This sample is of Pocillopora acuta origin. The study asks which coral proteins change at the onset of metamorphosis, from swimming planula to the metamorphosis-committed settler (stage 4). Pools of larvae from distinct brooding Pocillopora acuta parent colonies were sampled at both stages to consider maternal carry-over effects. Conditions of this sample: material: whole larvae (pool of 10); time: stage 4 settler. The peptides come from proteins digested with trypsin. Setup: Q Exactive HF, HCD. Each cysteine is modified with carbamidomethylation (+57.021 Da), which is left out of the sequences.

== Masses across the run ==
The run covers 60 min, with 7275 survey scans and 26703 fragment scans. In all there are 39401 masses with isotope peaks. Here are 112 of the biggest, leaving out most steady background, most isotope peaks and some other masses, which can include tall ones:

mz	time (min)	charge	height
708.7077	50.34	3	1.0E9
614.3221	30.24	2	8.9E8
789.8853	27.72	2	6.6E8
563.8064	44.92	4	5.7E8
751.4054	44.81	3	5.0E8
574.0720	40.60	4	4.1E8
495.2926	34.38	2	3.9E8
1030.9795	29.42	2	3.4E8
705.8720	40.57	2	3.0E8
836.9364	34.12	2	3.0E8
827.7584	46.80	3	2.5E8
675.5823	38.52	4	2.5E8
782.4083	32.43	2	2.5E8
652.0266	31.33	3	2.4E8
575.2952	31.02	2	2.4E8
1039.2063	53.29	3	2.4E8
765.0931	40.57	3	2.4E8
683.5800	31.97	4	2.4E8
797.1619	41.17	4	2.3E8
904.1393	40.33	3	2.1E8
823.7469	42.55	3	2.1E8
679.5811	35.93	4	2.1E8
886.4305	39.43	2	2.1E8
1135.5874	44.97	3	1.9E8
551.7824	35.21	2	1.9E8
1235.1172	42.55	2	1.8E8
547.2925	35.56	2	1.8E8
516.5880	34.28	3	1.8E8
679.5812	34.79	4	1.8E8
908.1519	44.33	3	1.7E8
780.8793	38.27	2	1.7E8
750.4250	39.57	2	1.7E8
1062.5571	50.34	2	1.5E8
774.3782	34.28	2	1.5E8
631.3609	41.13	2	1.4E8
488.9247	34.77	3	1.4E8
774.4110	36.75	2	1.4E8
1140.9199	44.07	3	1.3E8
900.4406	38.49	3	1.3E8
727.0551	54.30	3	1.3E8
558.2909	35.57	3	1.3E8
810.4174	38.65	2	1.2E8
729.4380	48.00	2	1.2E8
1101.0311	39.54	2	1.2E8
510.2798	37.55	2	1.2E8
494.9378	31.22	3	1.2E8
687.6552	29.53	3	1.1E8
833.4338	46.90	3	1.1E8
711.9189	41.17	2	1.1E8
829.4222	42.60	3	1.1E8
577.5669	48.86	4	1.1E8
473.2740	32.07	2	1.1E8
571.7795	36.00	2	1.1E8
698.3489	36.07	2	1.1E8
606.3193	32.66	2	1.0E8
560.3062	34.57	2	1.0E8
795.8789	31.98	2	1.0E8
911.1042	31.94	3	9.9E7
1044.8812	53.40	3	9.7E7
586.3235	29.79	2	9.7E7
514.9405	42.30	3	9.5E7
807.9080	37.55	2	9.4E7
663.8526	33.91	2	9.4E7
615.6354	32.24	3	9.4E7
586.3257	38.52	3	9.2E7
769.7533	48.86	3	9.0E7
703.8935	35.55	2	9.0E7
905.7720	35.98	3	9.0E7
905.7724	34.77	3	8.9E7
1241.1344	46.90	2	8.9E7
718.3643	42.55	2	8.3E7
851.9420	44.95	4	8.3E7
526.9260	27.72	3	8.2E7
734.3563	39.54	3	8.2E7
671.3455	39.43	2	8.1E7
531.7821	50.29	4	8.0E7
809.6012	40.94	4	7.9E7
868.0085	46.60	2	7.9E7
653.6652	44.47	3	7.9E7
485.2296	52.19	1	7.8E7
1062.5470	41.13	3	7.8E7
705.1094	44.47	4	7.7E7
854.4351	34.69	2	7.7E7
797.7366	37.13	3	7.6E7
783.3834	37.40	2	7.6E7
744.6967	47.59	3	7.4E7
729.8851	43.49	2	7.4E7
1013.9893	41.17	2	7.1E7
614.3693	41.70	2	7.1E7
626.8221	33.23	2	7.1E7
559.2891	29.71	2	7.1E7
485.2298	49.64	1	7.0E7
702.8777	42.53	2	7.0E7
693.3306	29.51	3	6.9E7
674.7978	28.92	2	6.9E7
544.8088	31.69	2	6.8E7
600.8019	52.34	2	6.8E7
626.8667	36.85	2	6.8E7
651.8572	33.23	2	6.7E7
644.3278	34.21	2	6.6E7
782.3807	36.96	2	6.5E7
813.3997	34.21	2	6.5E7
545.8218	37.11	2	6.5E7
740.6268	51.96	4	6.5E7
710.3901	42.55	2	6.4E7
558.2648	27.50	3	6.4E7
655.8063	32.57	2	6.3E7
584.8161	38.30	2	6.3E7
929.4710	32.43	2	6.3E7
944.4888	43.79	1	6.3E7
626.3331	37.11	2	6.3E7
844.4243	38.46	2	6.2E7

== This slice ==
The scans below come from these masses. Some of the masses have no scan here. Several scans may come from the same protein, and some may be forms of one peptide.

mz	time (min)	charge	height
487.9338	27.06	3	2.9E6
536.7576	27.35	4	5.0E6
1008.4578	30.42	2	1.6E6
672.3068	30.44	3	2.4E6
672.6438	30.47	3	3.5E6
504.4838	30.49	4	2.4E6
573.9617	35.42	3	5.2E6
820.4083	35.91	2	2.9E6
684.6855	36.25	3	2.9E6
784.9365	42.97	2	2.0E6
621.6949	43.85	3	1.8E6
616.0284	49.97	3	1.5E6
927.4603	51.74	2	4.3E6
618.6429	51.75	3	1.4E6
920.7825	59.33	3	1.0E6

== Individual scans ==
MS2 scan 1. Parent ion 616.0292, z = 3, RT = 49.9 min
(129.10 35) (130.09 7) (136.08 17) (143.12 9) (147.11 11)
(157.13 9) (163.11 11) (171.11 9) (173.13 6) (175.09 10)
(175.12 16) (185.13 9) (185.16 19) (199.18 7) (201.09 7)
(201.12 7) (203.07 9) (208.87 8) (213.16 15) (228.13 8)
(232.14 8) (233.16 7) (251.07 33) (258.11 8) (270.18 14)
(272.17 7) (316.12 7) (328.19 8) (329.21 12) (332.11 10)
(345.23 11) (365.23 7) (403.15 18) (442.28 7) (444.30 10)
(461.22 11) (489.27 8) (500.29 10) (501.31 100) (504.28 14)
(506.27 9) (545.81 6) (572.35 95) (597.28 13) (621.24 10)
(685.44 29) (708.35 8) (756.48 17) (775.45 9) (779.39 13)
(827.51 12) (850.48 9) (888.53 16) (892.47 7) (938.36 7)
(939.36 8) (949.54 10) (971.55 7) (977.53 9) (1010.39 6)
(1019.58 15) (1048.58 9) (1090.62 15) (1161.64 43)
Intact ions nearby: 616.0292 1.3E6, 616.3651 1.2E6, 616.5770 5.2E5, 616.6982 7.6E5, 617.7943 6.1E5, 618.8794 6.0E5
Peaks accounted for:
129.10  a2
143.12  int(IG-CO)
157.13  int(AL-CO)
171.11  int(IG)
175.12  y1
185.13  int(AL)
185.16  int(VI-CO)
213.16  int(VI)
228.13  int(AGV)
232.14  y2
270.18  b3
328.19  y3-NH3
345.23  y3
444.30  y4
501.31  y5
506.27  int(PHSAL)
545.81  b11 2+
572.35  y6
685.44  y7
756.48  y8
775.45  b8
827.51  y9
888.53  b9
1019.58  b10
1090.62  b11
1161.64  b12
Top candidate: GVIIPHSALMAAIAGVIGR
Estimated confidence: near certain
Protein: long-chain-fatty-acid--CoA ligase (pdam_00007999, A0A3M6U5A2, Pocillopora damicornis)

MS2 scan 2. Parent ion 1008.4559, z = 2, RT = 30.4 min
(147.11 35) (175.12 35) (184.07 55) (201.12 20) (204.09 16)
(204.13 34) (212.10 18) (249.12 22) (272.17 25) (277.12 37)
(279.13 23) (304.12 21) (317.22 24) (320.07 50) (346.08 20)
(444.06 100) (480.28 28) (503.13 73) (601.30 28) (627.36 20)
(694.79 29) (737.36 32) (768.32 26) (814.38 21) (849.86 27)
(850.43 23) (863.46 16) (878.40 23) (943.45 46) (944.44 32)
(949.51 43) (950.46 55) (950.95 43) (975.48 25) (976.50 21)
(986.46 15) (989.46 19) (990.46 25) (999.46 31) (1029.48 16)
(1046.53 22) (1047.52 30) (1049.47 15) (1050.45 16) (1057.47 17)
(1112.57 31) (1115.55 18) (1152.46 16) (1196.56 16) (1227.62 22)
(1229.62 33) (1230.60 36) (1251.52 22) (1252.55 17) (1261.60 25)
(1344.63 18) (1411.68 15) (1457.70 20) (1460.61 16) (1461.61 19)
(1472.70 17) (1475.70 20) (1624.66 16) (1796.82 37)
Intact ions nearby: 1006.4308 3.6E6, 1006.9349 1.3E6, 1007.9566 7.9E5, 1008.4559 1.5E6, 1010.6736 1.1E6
Peaks accounted for:
147.11  y1
204.13  y2
317.22  y3
480.28  y4
627.36  y5
694.79  b12 2+
768.32  b13 2+
849.86  b14 2+
863.46  y7
950.46  y16 2+
999.46  parent-NH3 2+
1115.55  y9
1152.46  b10
1230.60  y10
1251.52  b11
1472.70  y12
Top candidate: DPNSEELDHDVHFYIGK with an M+1 precursor
Estimated confidence: near certain
Protein: Gelsolin-like domain-containing protein (PMEA_00025898, A0AAU9VVM2, Pocillopora meandrina)

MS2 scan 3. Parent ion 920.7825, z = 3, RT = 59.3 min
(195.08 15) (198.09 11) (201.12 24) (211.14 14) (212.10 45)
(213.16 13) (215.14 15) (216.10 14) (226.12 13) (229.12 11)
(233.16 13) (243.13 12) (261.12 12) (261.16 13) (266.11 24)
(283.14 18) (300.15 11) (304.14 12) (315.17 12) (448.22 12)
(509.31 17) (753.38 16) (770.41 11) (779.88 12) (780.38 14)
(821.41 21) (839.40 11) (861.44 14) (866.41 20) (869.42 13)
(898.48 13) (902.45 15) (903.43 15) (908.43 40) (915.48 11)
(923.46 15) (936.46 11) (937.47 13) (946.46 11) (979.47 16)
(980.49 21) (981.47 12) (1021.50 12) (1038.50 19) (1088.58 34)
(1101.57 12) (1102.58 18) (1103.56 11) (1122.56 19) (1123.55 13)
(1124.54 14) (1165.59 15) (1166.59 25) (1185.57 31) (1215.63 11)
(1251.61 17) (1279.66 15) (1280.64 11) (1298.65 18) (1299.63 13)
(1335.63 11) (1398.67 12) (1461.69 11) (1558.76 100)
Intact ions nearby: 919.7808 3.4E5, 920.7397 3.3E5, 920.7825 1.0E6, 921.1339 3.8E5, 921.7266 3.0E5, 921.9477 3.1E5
Peaks accounted for:
201.12  b2
753.38  b7-NH3
770.41  b7
821.41  y7
908.43  y8
1021.50  y9
1122.56  y10
1251.61  y11
1335.63  y23 2+
1398.67  y12
Top candidate: SLQEQIASLQNM[Oxidation]FETLSSTESELR with an M+3 precursor
Estimated confidence: very likely
Protein: WW domain-containing protein (pdam_00011150, A0A3M6UMD9, Pocillopora damicornis)

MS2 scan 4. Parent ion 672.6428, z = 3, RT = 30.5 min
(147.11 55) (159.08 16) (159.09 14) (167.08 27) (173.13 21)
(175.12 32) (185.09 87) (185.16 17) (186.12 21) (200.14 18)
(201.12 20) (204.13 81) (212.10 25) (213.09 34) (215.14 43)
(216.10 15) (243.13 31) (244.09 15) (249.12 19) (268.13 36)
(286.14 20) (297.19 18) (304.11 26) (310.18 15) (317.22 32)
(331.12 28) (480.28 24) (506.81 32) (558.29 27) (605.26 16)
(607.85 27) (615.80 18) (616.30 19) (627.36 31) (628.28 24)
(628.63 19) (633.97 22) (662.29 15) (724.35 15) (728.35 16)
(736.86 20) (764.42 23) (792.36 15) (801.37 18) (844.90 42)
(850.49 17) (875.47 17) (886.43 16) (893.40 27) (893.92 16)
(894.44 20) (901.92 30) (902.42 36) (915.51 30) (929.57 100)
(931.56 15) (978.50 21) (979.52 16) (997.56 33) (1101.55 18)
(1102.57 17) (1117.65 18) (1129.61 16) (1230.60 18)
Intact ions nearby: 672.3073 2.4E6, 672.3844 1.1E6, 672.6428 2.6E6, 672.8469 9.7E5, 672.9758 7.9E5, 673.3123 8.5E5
Peaks accounted for:
147.11  y1
185.09  a2
186.12  y2-H2O
204.13  y2
213.09  b2
317.22  y3
331.12  int(NSE)
480.28  y4
558.29  y9 2+
615.80  y10 2+
616.30  y10 2+ iso1
627.36  y5
633.97  y16 3+
728.35  y12-NH3 2+
736.86  y12 2+
764.42  y6
844.90  y14 2+
893.40  y15-NH3 2+
901.92  y15 2+
902.42  y15 2+ iso1
978.50  y8
1230.60  y10
Top candidate: DPNSEELDHDVHFYIGK with an M+1 precursor
Estimated confidence: very likely
Other contenders: DPN[Deamidated]SEELDHDVHFYIGK, long shot
Protein: Gelsolin-like domain-containing protein (PMEA_00025898, A0AAU9VVM2, Pocillopora meandrina)

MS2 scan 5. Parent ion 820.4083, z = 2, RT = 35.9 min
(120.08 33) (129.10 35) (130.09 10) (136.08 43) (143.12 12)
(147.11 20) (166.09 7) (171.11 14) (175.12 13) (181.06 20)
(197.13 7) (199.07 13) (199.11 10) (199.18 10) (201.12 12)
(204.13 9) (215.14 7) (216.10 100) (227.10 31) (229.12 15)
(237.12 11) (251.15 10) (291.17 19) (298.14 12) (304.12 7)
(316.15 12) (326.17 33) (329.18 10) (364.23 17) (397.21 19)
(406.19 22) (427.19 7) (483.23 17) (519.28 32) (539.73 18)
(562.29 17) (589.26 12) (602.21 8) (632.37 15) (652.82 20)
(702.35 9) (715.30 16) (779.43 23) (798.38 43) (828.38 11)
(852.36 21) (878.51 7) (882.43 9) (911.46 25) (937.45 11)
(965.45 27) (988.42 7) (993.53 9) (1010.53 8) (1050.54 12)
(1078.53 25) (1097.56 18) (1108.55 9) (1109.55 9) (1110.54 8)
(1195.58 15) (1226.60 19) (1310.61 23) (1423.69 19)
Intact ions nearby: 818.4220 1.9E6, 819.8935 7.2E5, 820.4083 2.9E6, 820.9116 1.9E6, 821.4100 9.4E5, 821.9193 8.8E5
Peaks accounted for:
120.08  immonium F
129.10  y1-H2O
130.09  y1-NH3
147.11  y1
199.07  b2-NH3
204.13  y2
216.10  b2
291.17  y3
298.14  int(LDS-H2O)
316.15  int(LDS)
329.18  b3
406.19  y4
427.19  b4-NH3
519.28  y5
779.43  y7
878.51  y8
993.53  y9
1108.55  y10
1109.55  y10 iso1
1195.58  y11
1310.61  y12
1423.69  y13
Top candidate: SQLDSN[Deamidated]DVFILDSGK with an M+1 precursor
Estimated confidence: very likely
Protein: Gelsolin-like domain-containing protein (PMEA_00025898, A0AAU9VVM2, Pocillopora meandrina)

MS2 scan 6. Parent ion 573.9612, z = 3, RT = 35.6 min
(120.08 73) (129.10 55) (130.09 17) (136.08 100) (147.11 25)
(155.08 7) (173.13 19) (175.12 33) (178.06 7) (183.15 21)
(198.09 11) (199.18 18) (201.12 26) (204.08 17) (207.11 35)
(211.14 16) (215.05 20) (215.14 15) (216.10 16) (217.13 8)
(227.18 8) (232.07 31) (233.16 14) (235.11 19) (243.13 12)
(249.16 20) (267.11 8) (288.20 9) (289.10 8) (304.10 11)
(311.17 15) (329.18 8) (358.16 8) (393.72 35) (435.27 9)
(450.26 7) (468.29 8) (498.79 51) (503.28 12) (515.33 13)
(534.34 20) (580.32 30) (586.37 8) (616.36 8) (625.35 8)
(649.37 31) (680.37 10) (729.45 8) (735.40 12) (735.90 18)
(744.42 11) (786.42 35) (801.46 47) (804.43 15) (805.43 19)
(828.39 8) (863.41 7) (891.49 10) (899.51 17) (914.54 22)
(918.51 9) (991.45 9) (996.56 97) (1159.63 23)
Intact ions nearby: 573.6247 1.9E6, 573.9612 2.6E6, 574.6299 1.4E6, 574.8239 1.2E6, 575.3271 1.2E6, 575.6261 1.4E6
Peaks accounted for:
120.08  immonium F
136.08  immonium Y
173.13  int(SI-CO)
175.12  y1
183.15  int(PL-CO)
198.09  int(QS-H2O)
201.12  int(SI)
204.08  a2
211.14  int(PL)
216.10  int(QS)
232.07  b2
288.20  y2
289.10  int(CQ)
311.17  int(QSI-H2O)
329.18  int(QSI)
393.72  y6 2+
435.27  y3
450.26  y7 2+
498.79  y8 2+
534.34  y4
580.32  y9 2+
649.37  y5
735.40  y12-H2O 2+
735.90  y12-NH3 2+
786.42  y6
899.51  y7
996.56  y8
1159.63  y9
Top candidate: ACQSIYPLHDVFIR with an M+1 precursor
Estimated confidence: near certain
Protein: Small ribosomal subunit protein eS1 (pdam_00008711, A0A3M6TFZ6, Pocillopora damicornis)

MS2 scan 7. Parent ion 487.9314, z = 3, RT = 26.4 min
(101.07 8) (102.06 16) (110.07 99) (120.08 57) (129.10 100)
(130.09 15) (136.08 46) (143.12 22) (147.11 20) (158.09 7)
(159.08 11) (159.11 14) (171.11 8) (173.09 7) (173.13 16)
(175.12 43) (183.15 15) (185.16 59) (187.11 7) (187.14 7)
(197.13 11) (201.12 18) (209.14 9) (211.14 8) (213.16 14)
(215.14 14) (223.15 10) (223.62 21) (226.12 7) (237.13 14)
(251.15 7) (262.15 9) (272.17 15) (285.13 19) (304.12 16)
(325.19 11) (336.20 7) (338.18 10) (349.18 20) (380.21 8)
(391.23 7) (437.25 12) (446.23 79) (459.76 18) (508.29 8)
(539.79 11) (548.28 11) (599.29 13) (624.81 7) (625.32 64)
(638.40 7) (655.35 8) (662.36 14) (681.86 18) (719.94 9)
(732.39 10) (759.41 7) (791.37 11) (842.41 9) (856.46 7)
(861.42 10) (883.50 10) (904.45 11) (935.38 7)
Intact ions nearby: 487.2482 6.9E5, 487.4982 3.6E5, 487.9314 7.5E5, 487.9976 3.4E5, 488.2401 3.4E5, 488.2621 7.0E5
Peaks accounted for:
102.06  immonium E
120.08  immonium F
158.09  y1-NH3
175.12  y1
185.16  a2
213.16  b2
272.17  y2
391.23  b7-H2O 2+
548.28  y4
624.81  y10 2+
791.37  y6
904.45  y7
Top candidate: LVSEKLENFEPR with an M+1 precursor
Estimated confidence: likely
Protein: WW domain-containing protein (pdam_00011150, A0A3M6UMD9, Pocillopora damicornis), if the peptide is right

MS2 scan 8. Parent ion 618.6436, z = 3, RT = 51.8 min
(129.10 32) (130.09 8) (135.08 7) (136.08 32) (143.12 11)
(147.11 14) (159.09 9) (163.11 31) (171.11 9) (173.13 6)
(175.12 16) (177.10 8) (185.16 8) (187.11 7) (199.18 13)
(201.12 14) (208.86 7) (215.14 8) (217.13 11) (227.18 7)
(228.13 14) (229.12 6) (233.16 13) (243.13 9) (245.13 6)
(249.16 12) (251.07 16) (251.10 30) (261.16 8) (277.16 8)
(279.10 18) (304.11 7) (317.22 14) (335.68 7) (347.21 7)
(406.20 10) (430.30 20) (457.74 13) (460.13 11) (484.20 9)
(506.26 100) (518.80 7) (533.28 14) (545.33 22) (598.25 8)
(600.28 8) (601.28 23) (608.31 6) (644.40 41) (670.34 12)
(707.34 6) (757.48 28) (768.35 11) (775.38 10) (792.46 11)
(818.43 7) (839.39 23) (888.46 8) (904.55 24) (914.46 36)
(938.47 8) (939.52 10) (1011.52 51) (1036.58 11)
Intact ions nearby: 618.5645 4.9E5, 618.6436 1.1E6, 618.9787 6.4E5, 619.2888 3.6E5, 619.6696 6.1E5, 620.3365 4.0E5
Peaks accounted for:
129.10  y1-H2O
130.09  y1-NH3
136.08  immonium Y
147.11  y1
251.10  a2
279.10  b2
317.22  y3
430.30  y4
460.13  int(NDDD)
545.33  y5
644.40  y6
757.48  y7
904.55  y8
Top candidate: DYLNDDDVFLVDLGLK
Estimated confidence: near certain
Protein: Gelsolin-like domain-containing protein (PMEA_00025898, A0AAU9VVM2, Pocillopora meandrina)

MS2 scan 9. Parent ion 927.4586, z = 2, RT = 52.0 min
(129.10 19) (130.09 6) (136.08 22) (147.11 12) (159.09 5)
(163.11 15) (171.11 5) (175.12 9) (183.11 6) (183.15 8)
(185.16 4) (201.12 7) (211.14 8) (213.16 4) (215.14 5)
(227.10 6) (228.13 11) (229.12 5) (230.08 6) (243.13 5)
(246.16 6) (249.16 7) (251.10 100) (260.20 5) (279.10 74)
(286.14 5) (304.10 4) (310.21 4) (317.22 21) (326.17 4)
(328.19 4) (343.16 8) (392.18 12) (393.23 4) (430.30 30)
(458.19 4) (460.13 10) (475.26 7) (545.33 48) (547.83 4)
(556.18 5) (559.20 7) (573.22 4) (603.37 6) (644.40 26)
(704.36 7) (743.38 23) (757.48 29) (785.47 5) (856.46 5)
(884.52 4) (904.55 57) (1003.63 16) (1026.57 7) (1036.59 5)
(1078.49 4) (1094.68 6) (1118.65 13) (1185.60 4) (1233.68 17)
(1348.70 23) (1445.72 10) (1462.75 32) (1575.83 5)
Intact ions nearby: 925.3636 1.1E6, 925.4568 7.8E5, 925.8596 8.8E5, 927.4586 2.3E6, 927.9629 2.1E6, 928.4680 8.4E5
Same neutral mass as scan 8, at another charge and at about the same time. Shared peaks include scan 8's b2, y1, y3, y4, y5, y6, y7 and y8.
Peaks accounted for:
129.10  y1-H2O
130.09  y1-NH3
136.08  immonium Y
147.11  y1
171.11  int(LG)
185.16  int(LV-CO)
201.12  int(DL-CO)
213.16  int(LV)
228.13  int(LN)
229.12  int(DL)
230.08  int(ND)
251.10  a2
260.20  y2
279.10  b2
286.14  int(DLG)
317.22  y3
328.19  int(LVD)
343.16  int(LND)
392.18  b3
430.30  y4
458.19  int(LNDD)
460.13  int(NDDD)
475.26  int(DVFL)
545.33  y5
644.40  y6
757.48  y7
904.55  y8
1003.63  y9
1118.65  y10
1233.68  y11
1348.70  y12
1445.72  y13-NH3
1462.75  y13
1575.83  y14
Top candidate: DYLNDDDVFLVDLGLK
Estimated confidence: near certain
Protein: Gelsolin-like domain-containing protein (PMEA_00025898, A0AAU9VVM2, Pocillopora meandrina)

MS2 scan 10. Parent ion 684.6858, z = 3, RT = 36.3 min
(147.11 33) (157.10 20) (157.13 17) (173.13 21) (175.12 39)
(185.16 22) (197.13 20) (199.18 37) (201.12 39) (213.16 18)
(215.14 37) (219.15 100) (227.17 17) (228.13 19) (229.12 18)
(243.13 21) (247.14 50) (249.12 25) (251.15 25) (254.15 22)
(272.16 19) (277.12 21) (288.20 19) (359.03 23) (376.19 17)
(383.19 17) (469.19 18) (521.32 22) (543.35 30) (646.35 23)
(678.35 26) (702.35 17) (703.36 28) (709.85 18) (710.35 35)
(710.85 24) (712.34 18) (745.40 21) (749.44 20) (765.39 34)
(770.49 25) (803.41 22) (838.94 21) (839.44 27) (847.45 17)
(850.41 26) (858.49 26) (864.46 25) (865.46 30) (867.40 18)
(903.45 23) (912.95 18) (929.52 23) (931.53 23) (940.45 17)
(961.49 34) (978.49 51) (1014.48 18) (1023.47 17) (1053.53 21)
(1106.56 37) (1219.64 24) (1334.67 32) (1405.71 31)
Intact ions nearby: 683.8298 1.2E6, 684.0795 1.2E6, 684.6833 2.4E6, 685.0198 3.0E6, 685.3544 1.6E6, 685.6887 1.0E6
Peaks accounted for:
147.11  y1
219.15  a2
247.14  b2
254.15  int(ASL-H2O)
272.16  int(ASL)
376.19  b3
521.32  y4
703.36  y12 2+
803.41  y14 2+
838.94  y15 2+
839.44  y15 2+ iso1
864.46  y7
903.45  y16 2+
978.49  y8
1106.56  y9
1219.64  y10
1334.67  y11
1405.71  y12
Top candidate: VFEASLADLQNDEVAFRK
Estimated confidence: near certain
Protein: Small ribosomal subunit protein eS1 (pdam_00008711, A0A3M6TFZ6, Pocillopora damicornis)

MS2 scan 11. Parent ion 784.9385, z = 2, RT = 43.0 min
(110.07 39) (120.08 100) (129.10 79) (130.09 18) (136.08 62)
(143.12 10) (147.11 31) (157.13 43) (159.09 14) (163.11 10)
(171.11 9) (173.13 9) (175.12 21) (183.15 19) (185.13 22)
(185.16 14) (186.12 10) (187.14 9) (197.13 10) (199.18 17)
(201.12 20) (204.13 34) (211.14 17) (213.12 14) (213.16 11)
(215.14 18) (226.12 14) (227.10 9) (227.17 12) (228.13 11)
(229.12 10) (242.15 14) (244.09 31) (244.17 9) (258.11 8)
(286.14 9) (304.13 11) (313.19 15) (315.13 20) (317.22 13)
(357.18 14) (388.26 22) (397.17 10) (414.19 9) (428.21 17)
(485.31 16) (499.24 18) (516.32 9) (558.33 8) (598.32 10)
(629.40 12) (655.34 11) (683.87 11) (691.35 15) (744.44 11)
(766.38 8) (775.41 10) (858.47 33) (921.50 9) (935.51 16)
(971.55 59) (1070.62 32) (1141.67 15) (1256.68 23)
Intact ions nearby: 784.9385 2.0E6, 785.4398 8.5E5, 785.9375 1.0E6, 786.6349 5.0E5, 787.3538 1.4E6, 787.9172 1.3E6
Peaks accounted for:
129.10  y1-H2O
130.09  y1-NH3
147.11  y1
157.13  a2
185.13  b2
186.12  y2-H2O
204.13  y2
242.15  int(ALG)
286.14  int(DAV)
313.19  b3
315.13  int(QDA)
317.22  y3
357.18  int(IQD)
388.26  y4
428.21  b4
499.24  b5
516.32  y5
598.32  b6
629.40  y6
683.87  y13-H2O 2+
744.44  y7
858.47  y8
971.55  y9
1070.62  y10
1141.67  y11
1256.68  y12
Top candidate: AIQDAVLNDLQALGK
Estimated confidence: near certain
Protein: long-chain-fatty-acid--CoA ligase (pdam_00007999, A0A3M6U5A2, Pocillopora damicornis)

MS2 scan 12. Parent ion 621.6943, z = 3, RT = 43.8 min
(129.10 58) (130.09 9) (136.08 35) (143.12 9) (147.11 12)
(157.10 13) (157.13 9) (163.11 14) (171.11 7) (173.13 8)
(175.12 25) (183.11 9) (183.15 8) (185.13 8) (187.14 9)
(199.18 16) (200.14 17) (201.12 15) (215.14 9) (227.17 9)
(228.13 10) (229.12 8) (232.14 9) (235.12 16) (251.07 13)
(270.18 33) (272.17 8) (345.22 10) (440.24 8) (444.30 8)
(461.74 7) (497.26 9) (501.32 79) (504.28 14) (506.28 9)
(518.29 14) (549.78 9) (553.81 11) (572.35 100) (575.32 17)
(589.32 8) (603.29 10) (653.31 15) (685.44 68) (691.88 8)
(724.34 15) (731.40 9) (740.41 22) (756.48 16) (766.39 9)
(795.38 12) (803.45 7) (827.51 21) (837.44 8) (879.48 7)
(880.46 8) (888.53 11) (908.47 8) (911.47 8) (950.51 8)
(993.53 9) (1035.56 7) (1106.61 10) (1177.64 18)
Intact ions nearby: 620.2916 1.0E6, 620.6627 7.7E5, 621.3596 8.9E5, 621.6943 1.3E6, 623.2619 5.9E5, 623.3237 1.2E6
Peaks accounted for:
129.10  a2
143.12  int(IG-CO)
157.10  b2
157.13  int(AL-CO)
171.11  int(IG)
175.12  y1
185.13  int(AL)
199.18  int(II-CO)
227.17  int(II)
228.13  int(AGV)
232.14  y2
235.12  int(PH)
270.18  b3
345.22  y3
444.30  y4
501.32  y5
506.28  int(PHSAL)
518.29  b10 2+
553.81  b11 2+
572.35  y6
589.32  b12 2+
653.31  int(PHSALM[Oxidation])
685.44  y7
691.88  y14 2+
731.40  y15-H2O 2+
740.41  y15 2+
756.48  y8
827.51  y9
888.53  b9
1035.56  b10
1106.61  b11
1177.64  b12
Top candidate: GVIIPHSALM[Oxidation]AAIAGVIGR with an M+1 precursor
Estimated confidence: near certain
Protein: long-chain-fatty-acid--CoA ligase (pdam_00007999, A0A3M6U5A2, Pocillopora damicornis)

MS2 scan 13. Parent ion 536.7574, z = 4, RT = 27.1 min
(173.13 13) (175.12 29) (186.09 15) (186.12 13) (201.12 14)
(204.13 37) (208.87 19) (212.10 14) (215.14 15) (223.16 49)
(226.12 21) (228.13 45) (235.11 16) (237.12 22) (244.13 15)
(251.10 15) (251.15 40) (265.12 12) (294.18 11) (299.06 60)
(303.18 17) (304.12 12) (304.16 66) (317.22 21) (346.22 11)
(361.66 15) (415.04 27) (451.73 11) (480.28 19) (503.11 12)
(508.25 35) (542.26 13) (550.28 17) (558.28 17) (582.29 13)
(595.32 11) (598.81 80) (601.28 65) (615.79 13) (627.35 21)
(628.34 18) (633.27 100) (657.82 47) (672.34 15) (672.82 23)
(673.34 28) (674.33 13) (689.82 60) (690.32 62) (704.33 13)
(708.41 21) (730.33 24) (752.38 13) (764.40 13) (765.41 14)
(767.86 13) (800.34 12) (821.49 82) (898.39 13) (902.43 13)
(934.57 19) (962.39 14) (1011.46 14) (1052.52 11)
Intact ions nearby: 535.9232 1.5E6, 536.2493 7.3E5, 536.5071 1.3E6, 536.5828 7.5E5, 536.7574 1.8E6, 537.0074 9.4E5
Peaks accounted for:
186.12  y2-H2O
204.13  y2
226.12  b2-H2O
244.13  b2
317.22  y3
480.28  y4
542.26  b5
558.28  y9 2+
615.79  y10 2+
627.35  y5
672.34  y11 2+
690.32  b12 2+
764.40  y6
765.41  y6 iso1
800.34  b7
Top candidate: KDPNSEELDHDVHFYIGK with an M+1 precursor
Estimated confidence: near certain
Protein: Gelsolin-like domain-containing protein (PMEA_00025898, A0AAU9VVM2, Pocillopora meandrina)

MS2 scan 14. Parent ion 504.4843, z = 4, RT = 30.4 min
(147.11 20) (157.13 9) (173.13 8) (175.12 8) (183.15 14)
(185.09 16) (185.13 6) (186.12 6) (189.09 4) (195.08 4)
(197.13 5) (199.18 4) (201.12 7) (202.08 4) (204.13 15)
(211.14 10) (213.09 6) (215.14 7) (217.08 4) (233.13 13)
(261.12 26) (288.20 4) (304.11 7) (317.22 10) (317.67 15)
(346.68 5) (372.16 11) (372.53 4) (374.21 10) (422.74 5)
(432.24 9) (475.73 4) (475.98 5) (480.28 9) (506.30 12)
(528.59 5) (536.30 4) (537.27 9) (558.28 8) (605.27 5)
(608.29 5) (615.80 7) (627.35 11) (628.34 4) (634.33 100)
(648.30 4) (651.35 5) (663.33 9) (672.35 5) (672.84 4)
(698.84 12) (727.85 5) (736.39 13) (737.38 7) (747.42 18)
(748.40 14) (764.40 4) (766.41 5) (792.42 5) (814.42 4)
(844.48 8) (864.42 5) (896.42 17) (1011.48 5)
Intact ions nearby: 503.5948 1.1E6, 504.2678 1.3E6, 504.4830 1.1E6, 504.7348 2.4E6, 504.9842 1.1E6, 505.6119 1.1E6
Peaks accounted for:
147.11  y1
185.09  a2
186.12  y2-H2O
195.08  b2-H2O
204.13  y2
213.09  b2
317.22  y3
372.53  y9 3+
432.24  y7 2+
475.73  y16 4+
475.98  y16 4+ iso1
480.28  y4
558.28  y9 2+
615.80  y10 2+
627.35  y5
663.33  y11-H2O 2+
727.85  y12-H2O 2+
764.40  y6
Top candidate: DPNSEELDHDVHFYIGK
Estimated confidence: near certain
Protein: Gelsolin-like domain-containing protein (PMEA_00025898, A0AAU9VVM2, Pocillopora meandrina)

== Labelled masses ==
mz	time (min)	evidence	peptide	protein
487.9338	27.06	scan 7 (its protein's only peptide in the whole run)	LVSEKLENFEPR with an M+1 precursor (uncertain)	WW domain-containing protein (A0A3M6UMD9), if the peptide is right (rests on one peptide)
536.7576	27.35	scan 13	KDPNSEELDHDVHFYIGK with an M+1 precursor	Gelsolin-like domain-containing protein (A0AAU9VVM2)
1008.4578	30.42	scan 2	DPNSEELDHDVHFYIGK with an M+1 precursor	Gelsolin-like domain-containing protein (A0AAU9VVM2)
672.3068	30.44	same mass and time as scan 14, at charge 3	DPNSEELDHDVHFYIGK	Gelsolin-like domain-containing protein (A0AAU9VVM2)
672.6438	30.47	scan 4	DPNSEELDHDVHFYIGK with an M+1 precursor	Gelsolin-like domain-containing protein (A0AAU9VVM2)
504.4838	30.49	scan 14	DPNSEELDHDVHFYIGK	Gelsolin-like domain-containing protein (A0AAU9VVM2)
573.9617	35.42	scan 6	ACQSIYPLHDVFIR with an M+1 precursor	Small ribosomal subunit protein eS1 (A0A3M6TFZ6)
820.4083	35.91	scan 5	SQLDSN[Deamidated]DVFILDSGK with an M+1 precursor	Gelsolin-like domain-containing protein (A0AAU9VVM2)
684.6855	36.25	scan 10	VFEASLADLQNDEVAFRK	Small ribosomal subunit protein eS1 (A0A3M6TFZ6)
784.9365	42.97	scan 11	AIQDAVLNDLQALGK	long-chain-fatty-acid--CoA ligase (A0A3M6U5A2)
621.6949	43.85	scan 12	GVIIPHSALM[Oxidation]AAIAGVIGR with an M+1 precursor	long-chain-fatty-acid--CoA ligase (A0A3M6U5A2)
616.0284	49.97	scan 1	GVIIPHSALMAAIAGVIGR	long-chain-fatty-acid--CoA ligase (A0A3M6U5A2)
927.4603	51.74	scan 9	DYLNDDDVFLVDLGLK	Gelsolin-like domain-containing protein (A0AAU9VVM2)
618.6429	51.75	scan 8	DYLNDDDVFLVDLGLK	Gelsolin-like domain-containing protein (A0AAU9VVM2)
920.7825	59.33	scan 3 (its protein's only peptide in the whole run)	SLQEQIASLQNM[Oxidation]FETLSSTESELR with an M+3 precursor	WW domain-containing protein (A0A3M6UMD9) (rests on one peptide)

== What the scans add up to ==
- Scans 1, 11 and 12: 2 peptides of long-chain-fatty-acid--CoA ligase (pdam_00007999, A0A3M6U5A2, Pocillopora damicornis). These scans cover residues 289-307 and 648-662 of its 714 residues.
- Scans 2, 4, 5, 8, 9, 13 and 14: 4 peptides of Gelsolin-like domain-containing protein (PMEA_00025898, A0AAU9VVM2, Pocillopora meandrina). These scans cover residues 83-100, 188-203 and 309-323 of its 376 residues.
- Scans 6 and 10: 2 peptides of Small ribosomal subunit protein eS1 (pdam_00008711, A0A3M6TFZ6, Pocillopora damicornis). These scans cover residues 65-82 and 199-212 of its 260 residues.